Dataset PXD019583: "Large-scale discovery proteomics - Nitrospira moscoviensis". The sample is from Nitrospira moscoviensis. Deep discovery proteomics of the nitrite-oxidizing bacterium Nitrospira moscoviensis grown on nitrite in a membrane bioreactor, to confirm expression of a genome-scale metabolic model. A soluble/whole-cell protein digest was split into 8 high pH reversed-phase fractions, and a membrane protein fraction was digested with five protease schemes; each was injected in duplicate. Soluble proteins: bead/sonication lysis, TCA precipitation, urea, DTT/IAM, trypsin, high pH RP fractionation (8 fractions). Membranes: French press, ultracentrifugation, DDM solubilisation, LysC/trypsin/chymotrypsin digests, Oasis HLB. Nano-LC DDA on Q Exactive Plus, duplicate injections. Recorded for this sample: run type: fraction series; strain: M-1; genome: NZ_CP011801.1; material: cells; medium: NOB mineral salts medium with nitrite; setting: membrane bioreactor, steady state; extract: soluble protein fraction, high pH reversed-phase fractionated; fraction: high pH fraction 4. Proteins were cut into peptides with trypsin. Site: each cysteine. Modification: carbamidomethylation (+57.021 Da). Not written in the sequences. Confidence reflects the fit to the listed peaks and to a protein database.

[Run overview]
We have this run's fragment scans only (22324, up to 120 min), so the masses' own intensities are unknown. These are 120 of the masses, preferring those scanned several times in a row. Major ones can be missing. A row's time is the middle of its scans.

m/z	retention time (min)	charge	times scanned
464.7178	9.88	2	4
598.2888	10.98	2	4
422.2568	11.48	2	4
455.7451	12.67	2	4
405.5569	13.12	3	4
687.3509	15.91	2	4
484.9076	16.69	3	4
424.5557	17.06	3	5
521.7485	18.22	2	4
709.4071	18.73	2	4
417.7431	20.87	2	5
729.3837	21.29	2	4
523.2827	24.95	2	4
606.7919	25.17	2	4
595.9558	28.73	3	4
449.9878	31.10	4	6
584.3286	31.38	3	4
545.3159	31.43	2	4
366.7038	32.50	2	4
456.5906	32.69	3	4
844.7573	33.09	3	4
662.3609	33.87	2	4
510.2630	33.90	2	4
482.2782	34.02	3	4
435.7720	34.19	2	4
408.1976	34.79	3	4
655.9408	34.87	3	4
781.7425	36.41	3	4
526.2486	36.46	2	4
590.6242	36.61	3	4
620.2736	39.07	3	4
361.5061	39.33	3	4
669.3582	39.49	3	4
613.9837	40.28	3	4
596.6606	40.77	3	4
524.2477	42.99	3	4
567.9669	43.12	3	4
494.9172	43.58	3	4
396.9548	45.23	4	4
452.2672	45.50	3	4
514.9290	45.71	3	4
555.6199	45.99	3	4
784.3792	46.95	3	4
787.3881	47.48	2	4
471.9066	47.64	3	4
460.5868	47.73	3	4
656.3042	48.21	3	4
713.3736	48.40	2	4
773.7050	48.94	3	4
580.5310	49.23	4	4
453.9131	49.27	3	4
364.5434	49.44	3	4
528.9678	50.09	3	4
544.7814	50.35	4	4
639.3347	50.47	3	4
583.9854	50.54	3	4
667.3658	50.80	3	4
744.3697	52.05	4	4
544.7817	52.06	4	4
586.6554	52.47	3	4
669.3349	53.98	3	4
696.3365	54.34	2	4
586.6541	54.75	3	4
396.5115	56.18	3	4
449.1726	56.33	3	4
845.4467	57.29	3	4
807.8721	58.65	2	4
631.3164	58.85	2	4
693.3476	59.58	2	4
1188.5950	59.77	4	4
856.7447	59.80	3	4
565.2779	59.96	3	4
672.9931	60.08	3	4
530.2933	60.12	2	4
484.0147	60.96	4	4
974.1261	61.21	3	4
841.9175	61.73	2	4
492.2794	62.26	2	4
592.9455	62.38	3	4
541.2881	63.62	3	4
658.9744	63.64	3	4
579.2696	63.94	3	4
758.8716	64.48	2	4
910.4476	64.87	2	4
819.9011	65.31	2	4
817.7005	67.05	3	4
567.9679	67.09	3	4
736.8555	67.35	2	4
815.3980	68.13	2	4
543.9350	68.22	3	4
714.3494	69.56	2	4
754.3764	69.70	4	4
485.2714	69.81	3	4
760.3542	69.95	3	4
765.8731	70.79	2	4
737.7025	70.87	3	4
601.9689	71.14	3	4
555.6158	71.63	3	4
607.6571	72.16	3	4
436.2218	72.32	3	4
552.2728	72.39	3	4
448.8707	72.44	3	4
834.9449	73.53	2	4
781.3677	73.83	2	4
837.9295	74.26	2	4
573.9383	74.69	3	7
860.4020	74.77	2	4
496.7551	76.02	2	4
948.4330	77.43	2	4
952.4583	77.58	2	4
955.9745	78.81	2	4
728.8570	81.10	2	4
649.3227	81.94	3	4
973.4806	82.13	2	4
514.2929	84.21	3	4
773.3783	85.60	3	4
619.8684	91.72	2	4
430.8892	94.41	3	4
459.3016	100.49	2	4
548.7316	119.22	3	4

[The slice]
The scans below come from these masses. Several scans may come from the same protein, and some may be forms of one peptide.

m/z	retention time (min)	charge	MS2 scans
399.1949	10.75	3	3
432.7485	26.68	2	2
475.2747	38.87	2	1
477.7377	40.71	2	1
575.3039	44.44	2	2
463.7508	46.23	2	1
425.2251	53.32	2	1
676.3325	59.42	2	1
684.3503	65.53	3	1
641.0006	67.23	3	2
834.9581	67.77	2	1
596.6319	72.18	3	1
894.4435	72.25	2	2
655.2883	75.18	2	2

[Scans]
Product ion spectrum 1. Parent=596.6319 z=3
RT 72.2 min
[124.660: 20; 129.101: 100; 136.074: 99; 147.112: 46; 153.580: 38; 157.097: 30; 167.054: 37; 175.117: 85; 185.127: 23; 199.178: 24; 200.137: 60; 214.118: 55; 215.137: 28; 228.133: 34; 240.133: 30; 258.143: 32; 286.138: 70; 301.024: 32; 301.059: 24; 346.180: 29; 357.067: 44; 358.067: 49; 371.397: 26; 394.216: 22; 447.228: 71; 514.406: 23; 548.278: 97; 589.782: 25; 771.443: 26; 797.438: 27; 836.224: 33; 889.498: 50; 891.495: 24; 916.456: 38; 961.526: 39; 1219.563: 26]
Proposed peptide: DGIVNLITGDNQTTGNR
Probability correct: 0.90
Also possible: n/a
From: OmpA-like domain-containing protein (NITMOv2_0169, A0A0K2G6X2)
Peak assignments:
mz,ion
175.117,y1
346.180,y3
447.228,y4
548.278,y5
286.138,b3
258.143,a3

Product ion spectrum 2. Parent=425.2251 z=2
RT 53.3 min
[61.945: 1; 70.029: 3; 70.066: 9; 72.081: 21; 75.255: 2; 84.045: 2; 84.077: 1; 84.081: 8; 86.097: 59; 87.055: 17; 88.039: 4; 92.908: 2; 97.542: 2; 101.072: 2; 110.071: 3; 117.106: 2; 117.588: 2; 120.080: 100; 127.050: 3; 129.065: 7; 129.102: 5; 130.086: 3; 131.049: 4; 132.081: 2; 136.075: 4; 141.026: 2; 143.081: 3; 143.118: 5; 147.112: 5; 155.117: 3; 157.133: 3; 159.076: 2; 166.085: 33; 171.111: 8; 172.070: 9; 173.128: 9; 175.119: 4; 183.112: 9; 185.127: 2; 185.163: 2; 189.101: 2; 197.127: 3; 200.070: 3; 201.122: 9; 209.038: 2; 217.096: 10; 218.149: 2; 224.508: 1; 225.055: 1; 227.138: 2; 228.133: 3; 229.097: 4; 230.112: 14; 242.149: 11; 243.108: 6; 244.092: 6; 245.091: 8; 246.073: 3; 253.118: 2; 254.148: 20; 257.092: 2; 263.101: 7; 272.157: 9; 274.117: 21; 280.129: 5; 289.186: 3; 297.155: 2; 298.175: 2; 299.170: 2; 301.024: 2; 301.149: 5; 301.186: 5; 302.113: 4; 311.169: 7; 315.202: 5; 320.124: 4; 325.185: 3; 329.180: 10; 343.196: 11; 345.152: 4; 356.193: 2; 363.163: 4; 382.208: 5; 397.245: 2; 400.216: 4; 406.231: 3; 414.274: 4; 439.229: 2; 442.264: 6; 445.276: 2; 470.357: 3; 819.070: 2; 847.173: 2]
Proposed peptide: LSAAVAGNF
Probability correct: 0.99
Also possible: n/a
From: Putative Lipoprotein, TraT related (NITMOv2_4833, A0A0K2GJT5)
Peak assignments:
mz,ion
166.085,y1
280.129,y2
201.122,b2
272.157,b3
343.196,b4
442.264,b5
263.101,y2-17
320.124,y3-17
183.112,b2-18
254.148,b3-18
325.185,b4-18
173.128,a2
315.202,a4
101.072,internal AG-28
129.065,internal AG
143.081,internal AA
143.118,internal AV-28
159.076,internal SA
171.111,internal AV
172.070,internal GN
228.133,internal VAG
230.112,internal SAA
242.149,internal AAV
243.108,internal AGN
299.170,internal AVAG
329.180,internal SAAV
72.081,immonium V
86.097,immonium L/I
87.055,immonium N
120.080,immonium F

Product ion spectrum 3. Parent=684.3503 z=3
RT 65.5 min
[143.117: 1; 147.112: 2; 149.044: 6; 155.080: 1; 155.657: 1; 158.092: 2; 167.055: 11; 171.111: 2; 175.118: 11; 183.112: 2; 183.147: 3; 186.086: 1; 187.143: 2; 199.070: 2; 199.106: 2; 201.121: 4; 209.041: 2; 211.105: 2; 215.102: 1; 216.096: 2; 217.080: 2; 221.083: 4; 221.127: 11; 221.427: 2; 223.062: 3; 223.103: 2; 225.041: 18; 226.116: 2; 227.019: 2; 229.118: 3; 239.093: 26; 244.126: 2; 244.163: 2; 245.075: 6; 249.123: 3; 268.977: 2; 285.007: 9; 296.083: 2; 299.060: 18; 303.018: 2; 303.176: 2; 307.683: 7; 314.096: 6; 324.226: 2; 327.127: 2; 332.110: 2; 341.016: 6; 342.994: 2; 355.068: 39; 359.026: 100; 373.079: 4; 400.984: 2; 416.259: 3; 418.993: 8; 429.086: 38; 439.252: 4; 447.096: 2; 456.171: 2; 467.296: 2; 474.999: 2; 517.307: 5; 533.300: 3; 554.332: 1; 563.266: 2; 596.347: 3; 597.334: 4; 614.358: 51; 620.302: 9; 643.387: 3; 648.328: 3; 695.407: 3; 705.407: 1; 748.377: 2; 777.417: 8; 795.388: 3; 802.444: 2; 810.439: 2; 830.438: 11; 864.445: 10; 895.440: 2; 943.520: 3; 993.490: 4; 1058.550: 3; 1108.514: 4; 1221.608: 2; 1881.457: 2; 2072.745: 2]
Proposed peptide: TFDKGAPLLDESYPTIQR
Probability correct: 0.99
Also possible: n/a
From: Iron-sulfur cluster carrier protein (NITMOv2_0339, A0A0K2G844)
Peak assignments:
mz,ion
175.118,y1
303.176,y2
416.259,y3
517.307,y4
614.358,y5
307.683,y5(2+)
777.417,y6
864.445,y7
993.490,y8
1108.514,y9
1221.608,y10
249.123,b2
620.302,b6
830.438,b8
943.520,b9
1058.550,b10
158.092,y1-17
596.347,y5-18
597.334,y5-17
221.127,a2
802.444,a8
226.116,internal GAP
314.096,internal DES-18
324.226,internal PLL
332.110,internal DES
439.252,internal PLLD

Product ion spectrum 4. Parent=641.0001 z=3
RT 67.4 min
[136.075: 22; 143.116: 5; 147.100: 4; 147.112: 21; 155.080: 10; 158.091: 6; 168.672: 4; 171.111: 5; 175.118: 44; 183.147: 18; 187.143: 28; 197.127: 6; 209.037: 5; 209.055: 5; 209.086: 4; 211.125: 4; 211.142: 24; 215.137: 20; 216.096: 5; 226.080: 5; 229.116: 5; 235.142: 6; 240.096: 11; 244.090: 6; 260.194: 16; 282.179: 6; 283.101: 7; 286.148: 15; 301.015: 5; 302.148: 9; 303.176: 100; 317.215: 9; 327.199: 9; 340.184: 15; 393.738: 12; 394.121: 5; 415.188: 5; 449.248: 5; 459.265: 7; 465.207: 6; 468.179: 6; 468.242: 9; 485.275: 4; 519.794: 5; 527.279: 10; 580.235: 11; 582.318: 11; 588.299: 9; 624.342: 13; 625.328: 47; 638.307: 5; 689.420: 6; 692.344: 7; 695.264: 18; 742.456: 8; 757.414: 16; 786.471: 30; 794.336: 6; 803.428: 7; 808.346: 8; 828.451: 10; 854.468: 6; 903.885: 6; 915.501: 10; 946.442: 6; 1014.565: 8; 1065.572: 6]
Proposed peptide: IPGFYDDVVEPTKAEIK
Probability correct: 0.99
Also possible: n/a
From: Putative Peptidase M20 (NITMOv2_4593, A0A0K2GJ51)
Peak assignments:
mz,ion
147.112,y1
260.194,y2
689.420,y6
786.471,y7
393.738,y7(2+)
915.501,y8
1014.565,y9
211.142,b2
808.346,b7
449.248,y8-18(2+)
183.147,a2
302.148,internal PGF
327.199,internal PTK
394.121,internal YDD
465.207,internal PGFY
527.279,internal PTKAE
580.235,internal PGFYD
695.264,internal PGFYDD
136.075,immonium Y

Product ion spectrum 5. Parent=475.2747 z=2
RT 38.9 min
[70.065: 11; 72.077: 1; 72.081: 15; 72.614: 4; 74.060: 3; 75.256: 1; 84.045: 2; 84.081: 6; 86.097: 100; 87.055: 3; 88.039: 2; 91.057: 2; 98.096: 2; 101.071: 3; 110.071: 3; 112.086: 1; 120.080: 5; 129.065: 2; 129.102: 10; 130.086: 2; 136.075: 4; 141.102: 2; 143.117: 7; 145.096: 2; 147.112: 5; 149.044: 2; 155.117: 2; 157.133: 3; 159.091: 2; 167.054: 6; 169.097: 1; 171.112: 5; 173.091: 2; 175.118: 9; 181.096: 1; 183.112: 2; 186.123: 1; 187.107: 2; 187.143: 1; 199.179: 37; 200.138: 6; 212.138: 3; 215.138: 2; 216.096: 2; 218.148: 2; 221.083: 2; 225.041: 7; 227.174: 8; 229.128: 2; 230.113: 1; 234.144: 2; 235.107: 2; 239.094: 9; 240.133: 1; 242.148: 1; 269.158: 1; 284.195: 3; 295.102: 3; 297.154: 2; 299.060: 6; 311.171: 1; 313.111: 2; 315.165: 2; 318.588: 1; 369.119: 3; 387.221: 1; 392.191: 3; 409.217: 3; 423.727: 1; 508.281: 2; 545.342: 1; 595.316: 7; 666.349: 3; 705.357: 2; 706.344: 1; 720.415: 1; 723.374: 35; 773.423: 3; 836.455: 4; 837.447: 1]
Proposed peptide: LLGASVYAR
Probability correct: 0.99
Also possible: n/a
From: Arginine--tRNA ligase (argS, A0A0K2GGE3)
Peak assignments:
mz,ion
175.118,y1
409.217,y3
508.281,y4
595.316,y5
666.349,y6
723.374,y7
836.455,y8
227.174,b2
284.195,b3
229.128,y2-17
392.191,y3-17
705.357,y7-18
706.344,y7-17
199.179,a2
101.071,internal GA-28
129.065,internal GA
143.117,internal LG-28
169.097,internal SV-18
171.112,internal LG
187.107,internal SV
216.096,internal GAS
235.107,internal YA
242.148,internal LGA
315.165,internal GASV
72.081,immonium V
86.097,immonium L/I
112.086,immonium R-17
136.075,immonium Y

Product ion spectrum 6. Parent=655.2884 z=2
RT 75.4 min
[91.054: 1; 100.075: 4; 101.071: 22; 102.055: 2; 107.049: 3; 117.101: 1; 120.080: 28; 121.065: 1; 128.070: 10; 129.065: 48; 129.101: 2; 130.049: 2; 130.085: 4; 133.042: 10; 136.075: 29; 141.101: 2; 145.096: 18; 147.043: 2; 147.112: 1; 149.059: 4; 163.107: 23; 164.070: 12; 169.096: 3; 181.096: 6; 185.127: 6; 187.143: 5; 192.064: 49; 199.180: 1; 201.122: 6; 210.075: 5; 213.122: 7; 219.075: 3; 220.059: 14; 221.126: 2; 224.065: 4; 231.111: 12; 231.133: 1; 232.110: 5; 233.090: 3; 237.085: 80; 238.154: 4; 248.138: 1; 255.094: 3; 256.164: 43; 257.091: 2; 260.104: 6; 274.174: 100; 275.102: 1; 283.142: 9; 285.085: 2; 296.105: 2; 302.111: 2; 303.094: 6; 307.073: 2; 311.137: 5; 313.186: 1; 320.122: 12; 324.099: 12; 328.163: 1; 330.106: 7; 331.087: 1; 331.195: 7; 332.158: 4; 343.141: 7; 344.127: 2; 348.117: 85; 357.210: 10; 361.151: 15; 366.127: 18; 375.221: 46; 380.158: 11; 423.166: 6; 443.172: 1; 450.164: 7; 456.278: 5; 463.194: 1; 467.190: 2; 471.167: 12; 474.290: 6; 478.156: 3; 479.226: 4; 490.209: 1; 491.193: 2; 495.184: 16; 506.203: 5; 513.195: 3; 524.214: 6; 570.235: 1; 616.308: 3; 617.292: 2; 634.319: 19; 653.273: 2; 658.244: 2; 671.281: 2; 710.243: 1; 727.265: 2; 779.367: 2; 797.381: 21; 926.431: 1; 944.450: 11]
Proposed peptide: not identified

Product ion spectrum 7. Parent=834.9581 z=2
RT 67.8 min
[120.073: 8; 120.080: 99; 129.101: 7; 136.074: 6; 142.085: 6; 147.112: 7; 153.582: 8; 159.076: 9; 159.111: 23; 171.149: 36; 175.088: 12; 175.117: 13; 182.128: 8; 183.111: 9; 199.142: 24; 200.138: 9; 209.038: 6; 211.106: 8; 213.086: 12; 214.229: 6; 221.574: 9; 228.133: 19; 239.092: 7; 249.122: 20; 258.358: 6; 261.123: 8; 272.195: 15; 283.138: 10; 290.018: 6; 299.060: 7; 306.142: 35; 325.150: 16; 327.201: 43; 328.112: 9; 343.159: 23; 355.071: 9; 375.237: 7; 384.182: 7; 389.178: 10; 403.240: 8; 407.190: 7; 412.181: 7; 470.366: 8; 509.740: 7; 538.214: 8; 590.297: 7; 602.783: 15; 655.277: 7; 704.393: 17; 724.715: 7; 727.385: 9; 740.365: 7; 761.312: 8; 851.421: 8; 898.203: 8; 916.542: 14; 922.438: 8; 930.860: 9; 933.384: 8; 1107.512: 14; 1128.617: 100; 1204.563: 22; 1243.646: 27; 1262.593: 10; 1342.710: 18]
Proposed peptide: VVQVDPDLVTVETVR
Probability correct: 0.99
Also possible: n/a
From: OmpA-like domain-containing protein (NITMOv2_0169, A0A0K2G6X2)
Peak assignments:
mz,ion
175.117,y1
375.237,y3
704.393,y6
916.542,y8
1128.617,y10
1243.646,y11
1342.710,y12
199.142,b2
327.201,b3
727.385,y13-17(2+)
171.149,a2
328.112,internal DPD
343.159,internal QVD

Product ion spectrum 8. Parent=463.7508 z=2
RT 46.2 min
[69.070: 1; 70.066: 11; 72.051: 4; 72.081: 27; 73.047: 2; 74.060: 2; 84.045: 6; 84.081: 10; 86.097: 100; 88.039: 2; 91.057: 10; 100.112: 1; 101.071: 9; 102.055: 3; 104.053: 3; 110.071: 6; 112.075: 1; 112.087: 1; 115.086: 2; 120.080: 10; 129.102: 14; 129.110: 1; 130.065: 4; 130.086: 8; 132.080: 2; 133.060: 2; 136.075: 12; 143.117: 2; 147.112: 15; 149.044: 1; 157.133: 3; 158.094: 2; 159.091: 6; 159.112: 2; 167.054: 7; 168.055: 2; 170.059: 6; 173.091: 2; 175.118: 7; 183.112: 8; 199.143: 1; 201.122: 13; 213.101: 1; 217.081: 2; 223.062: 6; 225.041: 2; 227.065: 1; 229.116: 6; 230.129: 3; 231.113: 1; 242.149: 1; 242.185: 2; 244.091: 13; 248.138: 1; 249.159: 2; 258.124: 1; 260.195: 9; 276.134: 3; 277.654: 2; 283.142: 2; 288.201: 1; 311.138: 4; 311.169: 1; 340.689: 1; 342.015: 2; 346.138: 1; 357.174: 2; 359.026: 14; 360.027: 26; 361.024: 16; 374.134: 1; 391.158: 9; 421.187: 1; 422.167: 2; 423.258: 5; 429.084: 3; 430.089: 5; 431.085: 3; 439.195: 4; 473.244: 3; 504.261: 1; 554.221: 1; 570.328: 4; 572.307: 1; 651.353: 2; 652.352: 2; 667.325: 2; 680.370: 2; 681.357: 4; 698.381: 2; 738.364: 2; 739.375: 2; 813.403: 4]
Proposed peptide: LDQFYLK
Probability correct: 0.99
Also possible: n/a
From: OmpA-like domain-containing protein (NITMOv2_0169, A0A0K2G6X2)
Peak assignments:
mz,ion
147.112,y1
260.195,y2
423.258,y3
570.328,y4
698.381,y5
813.403,y6
229.116,b2
357.174,b3
129.102,y1-18
130.086,y1-17
242.185,y2-18
681.357,y5-17
201.122,a2
391.158,internal DQF
439.195,internal QFY
554.221,internal DQFY
84.045,immonium Q-17
84.081,immonium K-17
86.097,immonium L/I
88.039,immonium D
101.071,immonium Q
120.080,immonium F
136.075,immonium Y

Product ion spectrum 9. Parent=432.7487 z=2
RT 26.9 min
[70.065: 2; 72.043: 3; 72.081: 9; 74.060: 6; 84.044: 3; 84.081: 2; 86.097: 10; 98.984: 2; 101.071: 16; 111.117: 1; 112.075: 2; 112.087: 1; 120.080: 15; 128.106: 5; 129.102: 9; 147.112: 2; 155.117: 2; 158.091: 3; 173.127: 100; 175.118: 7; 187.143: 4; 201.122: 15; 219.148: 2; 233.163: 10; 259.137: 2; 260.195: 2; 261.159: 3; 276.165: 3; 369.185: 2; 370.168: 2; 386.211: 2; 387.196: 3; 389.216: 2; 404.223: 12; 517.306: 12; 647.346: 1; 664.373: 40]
Proposed peptide: TVFIQTR
Probability correct: 0.99
Also possible: n/a
From: Putative Lipoprotein, TraT related (NITMOv2_4833, A0A0K2GJT5)
Peak assignments:
mz,ion
175.118,y1
276.165,y2
404.223,y3
517.306,y4
664.373,y5
201.122,b2
158.091,y1-17
259.137,y2-17
386.211,y3-18
387.196,y3-17
647.346,y5-17
74.060,a1
173.127,a2
233.163,internal FI-28
261.159,internal FI
389.216,internal FIQ
72.081,immonium V
84.044,immonium Q-17
86.097,immonium L/I
101.071,immonium Q
112.087,immonium R-17
120.080,immonium F

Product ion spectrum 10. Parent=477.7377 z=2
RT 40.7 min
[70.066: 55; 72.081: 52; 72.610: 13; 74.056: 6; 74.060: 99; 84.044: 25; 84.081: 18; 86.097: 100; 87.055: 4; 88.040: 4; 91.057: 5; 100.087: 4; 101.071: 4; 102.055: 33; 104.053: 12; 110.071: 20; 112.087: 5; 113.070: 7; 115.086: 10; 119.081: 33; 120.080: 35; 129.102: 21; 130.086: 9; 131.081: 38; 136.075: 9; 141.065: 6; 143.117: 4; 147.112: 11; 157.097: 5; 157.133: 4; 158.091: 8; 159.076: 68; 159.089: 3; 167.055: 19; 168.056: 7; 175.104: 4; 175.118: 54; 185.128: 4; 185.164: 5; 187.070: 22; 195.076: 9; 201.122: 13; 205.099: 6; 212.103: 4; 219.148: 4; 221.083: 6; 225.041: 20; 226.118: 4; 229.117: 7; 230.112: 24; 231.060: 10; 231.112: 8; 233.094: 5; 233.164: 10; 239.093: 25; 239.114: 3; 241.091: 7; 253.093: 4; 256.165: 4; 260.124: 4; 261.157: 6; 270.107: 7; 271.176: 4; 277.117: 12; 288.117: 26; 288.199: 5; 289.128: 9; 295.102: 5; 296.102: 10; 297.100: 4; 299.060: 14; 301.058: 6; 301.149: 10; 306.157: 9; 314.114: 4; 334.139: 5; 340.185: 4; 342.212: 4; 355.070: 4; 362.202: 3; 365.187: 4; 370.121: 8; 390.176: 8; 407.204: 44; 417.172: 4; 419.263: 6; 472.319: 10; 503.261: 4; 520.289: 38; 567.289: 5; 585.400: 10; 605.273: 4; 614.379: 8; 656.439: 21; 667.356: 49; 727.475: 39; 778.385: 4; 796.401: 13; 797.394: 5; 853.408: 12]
Proposed peptide: TGEFITMR
Probability correct: 0.99
Also possible: n/a
From: Arginine--tRNA ligase (argS, A0A0K2GGE3)
Peak assignments:
mz,ion
175.118,y1
306.157,y2
407.204,y3
520.289,y4
667.356,y5
796.401,y6
159.076,b2
288.117,b3
158.091,y1-17
289.128,y2-17
390.176,y3-17
503.261,y4-17
778.385,y6-18
141.065,b2-18
270.107,b3-18
417.172,b4-18
74.060,a1
131.081,a2
260.124,a3
187.070,internal GE
205.099,internal TM-28
233.094,internal TM
233.164,internal FI-28
261.157,internal FI
277.117,internal EF
334.139,internal GEF
362.202,internal FIT
84.044,immonium E-18
86.097,immonium L/I
102.055,immonium E
104.053,immonium M
112.087,immonium R-17
120.080,immonium F

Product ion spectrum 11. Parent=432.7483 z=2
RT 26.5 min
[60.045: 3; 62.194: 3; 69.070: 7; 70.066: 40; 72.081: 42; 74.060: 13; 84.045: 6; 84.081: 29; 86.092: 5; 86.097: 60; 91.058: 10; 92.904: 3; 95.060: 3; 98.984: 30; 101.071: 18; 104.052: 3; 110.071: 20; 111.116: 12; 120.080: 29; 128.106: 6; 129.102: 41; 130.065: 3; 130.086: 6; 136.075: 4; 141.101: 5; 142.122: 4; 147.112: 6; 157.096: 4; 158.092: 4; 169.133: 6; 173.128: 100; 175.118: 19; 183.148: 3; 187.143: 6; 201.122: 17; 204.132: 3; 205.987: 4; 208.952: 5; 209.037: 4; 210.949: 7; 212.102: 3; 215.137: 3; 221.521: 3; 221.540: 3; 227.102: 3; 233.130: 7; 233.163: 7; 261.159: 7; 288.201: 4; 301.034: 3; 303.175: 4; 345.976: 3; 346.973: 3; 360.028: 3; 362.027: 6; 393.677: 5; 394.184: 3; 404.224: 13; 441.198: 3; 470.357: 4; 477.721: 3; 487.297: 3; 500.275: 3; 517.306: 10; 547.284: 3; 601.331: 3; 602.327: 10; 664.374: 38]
The same precursor as scan 9 and at about the same time. Recurring here: that scan's b2, y1, y3, y4 and y5.
Proposed peptide: TVFIQTR
Probability correct: 0.85
Also possible: other (0.15)
From: Putative Lipoprotein, TraT related (NITMOv2_4833, A0A0K2GJT5)
Peak assignments:
mz,ion
175.118,y1
404.224,y3
517.306,y4
664.374,y5
201.122,b2
158.092,y1-17
500.275,y4-17
74.060,a1
173.128,a2
233.163,internal FI-28
261.159,internal FI
72.081,immonium V
84.045,immonium Q-17
86.097,immonium L/I
101.071,immonium Q
120.080,immonium F

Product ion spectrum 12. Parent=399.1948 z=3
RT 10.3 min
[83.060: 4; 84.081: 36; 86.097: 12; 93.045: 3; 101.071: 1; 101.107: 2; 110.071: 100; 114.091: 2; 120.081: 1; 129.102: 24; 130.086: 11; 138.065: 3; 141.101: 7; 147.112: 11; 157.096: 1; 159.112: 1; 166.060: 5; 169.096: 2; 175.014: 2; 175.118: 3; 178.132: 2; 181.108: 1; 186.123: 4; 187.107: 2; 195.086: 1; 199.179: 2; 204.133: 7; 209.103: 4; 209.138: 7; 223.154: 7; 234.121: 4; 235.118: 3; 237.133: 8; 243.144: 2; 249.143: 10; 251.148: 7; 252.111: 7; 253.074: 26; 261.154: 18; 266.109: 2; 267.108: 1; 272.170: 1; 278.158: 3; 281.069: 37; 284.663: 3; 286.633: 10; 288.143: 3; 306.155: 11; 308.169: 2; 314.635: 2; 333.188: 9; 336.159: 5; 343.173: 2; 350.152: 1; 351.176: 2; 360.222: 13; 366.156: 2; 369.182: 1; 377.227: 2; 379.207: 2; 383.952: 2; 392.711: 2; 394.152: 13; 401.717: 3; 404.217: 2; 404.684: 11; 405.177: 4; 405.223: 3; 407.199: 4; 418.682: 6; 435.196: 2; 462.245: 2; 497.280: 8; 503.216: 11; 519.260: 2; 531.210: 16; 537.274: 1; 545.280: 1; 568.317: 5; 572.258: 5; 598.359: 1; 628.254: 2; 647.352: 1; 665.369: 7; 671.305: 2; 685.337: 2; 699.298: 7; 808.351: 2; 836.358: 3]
Proposed peptide: not identified

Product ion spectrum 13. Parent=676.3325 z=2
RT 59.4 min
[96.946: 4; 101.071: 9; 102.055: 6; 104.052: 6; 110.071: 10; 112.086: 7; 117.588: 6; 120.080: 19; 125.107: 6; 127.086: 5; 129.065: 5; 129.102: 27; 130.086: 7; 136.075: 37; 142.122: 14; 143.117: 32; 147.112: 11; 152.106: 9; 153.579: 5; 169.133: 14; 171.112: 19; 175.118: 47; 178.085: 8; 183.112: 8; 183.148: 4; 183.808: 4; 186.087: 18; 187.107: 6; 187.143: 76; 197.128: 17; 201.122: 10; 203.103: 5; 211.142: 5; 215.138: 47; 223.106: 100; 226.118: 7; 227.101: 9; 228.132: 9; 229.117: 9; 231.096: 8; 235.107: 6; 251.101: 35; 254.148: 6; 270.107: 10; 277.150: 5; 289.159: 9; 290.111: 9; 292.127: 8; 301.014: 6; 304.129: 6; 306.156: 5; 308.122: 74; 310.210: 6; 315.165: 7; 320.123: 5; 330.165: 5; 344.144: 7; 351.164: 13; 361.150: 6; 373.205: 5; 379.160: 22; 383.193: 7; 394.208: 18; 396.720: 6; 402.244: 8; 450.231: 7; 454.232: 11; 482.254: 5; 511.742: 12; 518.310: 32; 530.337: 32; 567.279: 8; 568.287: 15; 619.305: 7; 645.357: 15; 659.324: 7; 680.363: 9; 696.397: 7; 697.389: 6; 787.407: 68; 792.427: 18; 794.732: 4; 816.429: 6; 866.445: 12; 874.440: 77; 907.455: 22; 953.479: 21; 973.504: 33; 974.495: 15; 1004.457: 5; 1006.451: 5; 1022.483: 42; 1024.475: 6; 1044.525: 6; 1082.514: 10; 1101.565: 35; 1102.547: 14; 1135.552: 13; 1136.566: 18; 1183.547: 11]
Proposed peptide: SYGAVSPGDLVMR
Probability correct: 0.99
Also possible: n/a
From: OmpA-like domain-containing protein (NITMOv2_0169, A0A0K2G6X2)
Peak assignments:
mz,ion
175.118,y1
306.156,y2
518.310,y4
787.407,y7
394.208,y7(2+)
874.440,y8
973.504,y9
1101.565,y11
251.101,b2
308.122,b3
379.160,b4
290.111,b3-18
361.150,b4-18
223.106,a2
351.164,a4
228.132,internal GAV
270.107,internal PGD
292.127,internal YGA
315.165,internal GAVS
383.193,internal PGDL
104.052,immonium M
112.086,immonium R-17
136.075,immonium Y
Looks chimeric with: LTIDDFDKINR, charge 2, m/z 675.35; its peaks: b2 215.138, y2 289.159, y3 402.244, y4 530.337, y6 792.427, y7 907.455, y8 1022.483

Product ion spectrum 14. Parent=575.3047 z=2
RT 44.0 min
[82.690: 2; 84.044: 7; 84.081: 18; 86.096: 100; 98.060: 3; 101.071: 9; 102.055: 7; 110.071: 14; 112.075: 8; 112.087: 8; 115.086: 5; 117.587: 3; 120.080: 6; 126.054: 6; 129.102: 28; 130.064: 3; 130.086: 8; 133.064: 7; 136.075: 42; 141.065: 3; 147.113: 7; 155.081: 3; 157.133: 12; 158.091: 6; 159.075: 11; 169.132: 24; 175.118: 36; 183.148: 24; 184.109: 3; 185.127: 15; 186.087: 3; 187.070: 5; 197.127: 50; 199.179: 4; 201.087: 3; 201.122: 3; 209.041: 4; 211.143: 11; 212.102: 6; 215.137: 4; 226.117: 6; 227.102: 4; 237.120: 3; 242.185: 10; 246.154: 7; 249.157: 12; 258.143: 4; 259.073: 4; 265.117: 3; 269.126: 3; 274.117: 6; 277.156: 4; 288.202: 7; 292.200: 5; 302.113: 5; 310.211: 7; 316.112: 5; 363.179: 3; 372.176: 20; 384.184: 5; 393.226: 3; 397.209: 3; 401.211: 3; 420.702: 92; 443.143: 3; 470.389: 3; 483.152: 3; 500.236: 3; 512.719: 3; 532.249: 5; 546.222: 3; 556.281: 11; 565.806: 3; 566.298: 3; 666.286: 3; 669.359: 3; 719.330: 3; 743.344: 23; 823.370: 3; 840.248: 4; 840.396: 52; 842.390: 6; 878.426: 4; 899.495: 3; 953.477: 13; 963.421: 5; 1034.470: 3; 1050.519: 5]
Proposed peptide: VPLPPNMPER
Probability correct: 0.99
Also possible: n/a
From: 2-dehydropantoate 2-reductase (NITMOv2_2466, A0A0K2GDD7)
Peak assignments:
mz,ion
175.118,y1
401.211,y3
532.249,y4
743.344,y6
372.176,y6(2+)
840.396,y7
420.702,y7(2+)
953.477,y8
197.127,b2
310.211,b3
158.091,y1-17
384.184,y3-17
823.370,y7-17
292.200,b3-18
169.132,a2
566.298,precursor-18(2+)
183.148,internal PL-28
211.143,internal PL
212.102,internal PN
227.102,internal PE
666.286,internal PPNMPE
84.044,immonium E-18
86.096,immonium L/I
102.055,immonium E
112.087,immonium R-17

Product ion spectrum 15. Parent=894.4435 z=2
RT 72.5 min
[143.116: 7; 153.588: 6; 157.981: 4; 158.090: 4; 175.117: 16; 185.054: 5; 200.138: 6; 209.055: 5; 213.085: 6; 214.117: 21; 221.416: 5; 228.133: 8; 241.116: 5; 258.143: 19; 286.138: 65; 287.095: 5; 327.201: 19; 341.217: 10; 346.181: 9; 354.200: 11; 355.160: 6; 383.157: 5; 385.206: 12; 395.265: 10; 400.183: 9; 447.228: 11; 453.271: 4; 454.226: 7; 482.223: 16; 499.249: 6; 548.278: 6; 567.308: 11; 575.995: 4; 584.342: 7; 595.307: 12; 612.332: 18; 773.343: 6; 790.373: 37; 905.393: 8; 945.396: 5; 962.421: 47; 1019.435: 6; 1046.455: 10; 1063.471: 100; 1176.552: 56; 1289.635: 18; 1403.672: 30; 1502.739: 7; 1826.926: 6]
Same neutral mass as scan 1, in a different charge state and at about the same time. The peaks in common include scan 1's b3, y1, y3, y4 and y5.
Proposed peptide: DGIVNLITGDNQTTGNR
Probability correct: 0.99
Also possible: n/a
From: OmpA-like domain-containing protein (NITMOv2_0169, A0A0K2G6X2)
Peak assignments:
mz,ion
175.117,y1
346.181,y3
447.228,y4
548.278,y5
790.373,y7
905.393,y8
962.421,y9
1063.471,y10
1176.552,y11
1289.635,y12
1403.672,y13
1502.739,y14
286.138,b3
385.206,b4
499.249,b5
612.332,b6
158.090,y1-17
773.343,y7-17
945.396,y9-17
1046.455,y10-17
482.223,b5-17
595.307,b6-17
258.143,a3
200.138,internal NL-28
214.117,internal VN
228.133,internal NL
287.095,internal GDN
327.201,internal IVN
341.217,internal NLI

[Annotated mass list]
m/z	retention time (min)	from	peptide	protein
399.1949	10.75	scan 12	unknown	-
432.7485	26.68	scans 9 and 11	TVFIQTR	Putative Lipoprotein, TraT related (A0A0K2GJT5)
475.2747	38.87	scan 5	LLGASVYAR	argS
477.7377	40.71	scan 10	TGEFITMR	argS
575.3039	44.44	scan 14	VPLPPNMPER	2-dehydropantoate 2-reductase (A0A0K2GDD7)
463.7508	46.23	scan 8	LDQFYLK	OmpA-like domain-containing protein (A0A0K2G6X2)
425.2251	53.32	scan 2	LSAAVAGNF	Putative Lipoprotein, TraT related (A0A0K2GJT5)
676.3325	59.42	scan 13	SYGAVSPGDLVMR	OmpA-like domain-containing protein (A0A0K2G6X2)
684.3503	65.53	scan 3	TFDKGAPLLDESYPTIQR	Iron-sulfur cluster carrier protein (A0A0K2G844)
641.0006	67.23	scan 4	IPGFYDDVVEPTKAEIK	Putative Peptidase M20 (A0A0K2GJ51)
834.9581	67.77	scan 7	VVQVDPDLVTVETVR	OmpA-like domain-containing protein (A0A0K2G6X2)
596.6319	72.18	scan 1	DGIVNLITGDNQTTGNR	OmpA-like domain-containing protein (A0A0K2G6X2)
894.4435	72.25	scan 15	DGIVNLITGDNQTTGNR	OmpA-like domain-containing protein (A0A0K2G6X2)
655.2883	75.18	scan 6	unknown	-

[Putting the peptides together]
- Scans 1, 7, 8, 13 and 15: 4 peptides of OmpA-like domain-containing protein (NITMOv2_0169, A0A0K2G6X2). These scans cover residues 52-68, 74-80 and 123-150 of its 519 residues.
- Scans 2, 9 and 11: 2 peptides of Putative Lipoprotein, TraT related (NITMOv2_4833, A0A0K2GJT5). These scans cover residues 41-47 and 228-236 of its 236 residues.
- Scans 5 and 10: 2 peptides of Arginine--tRNA ligase (argS, A0A0K2GGE3). These scans cover residues 183-191 and 392-399 of its 576 residues.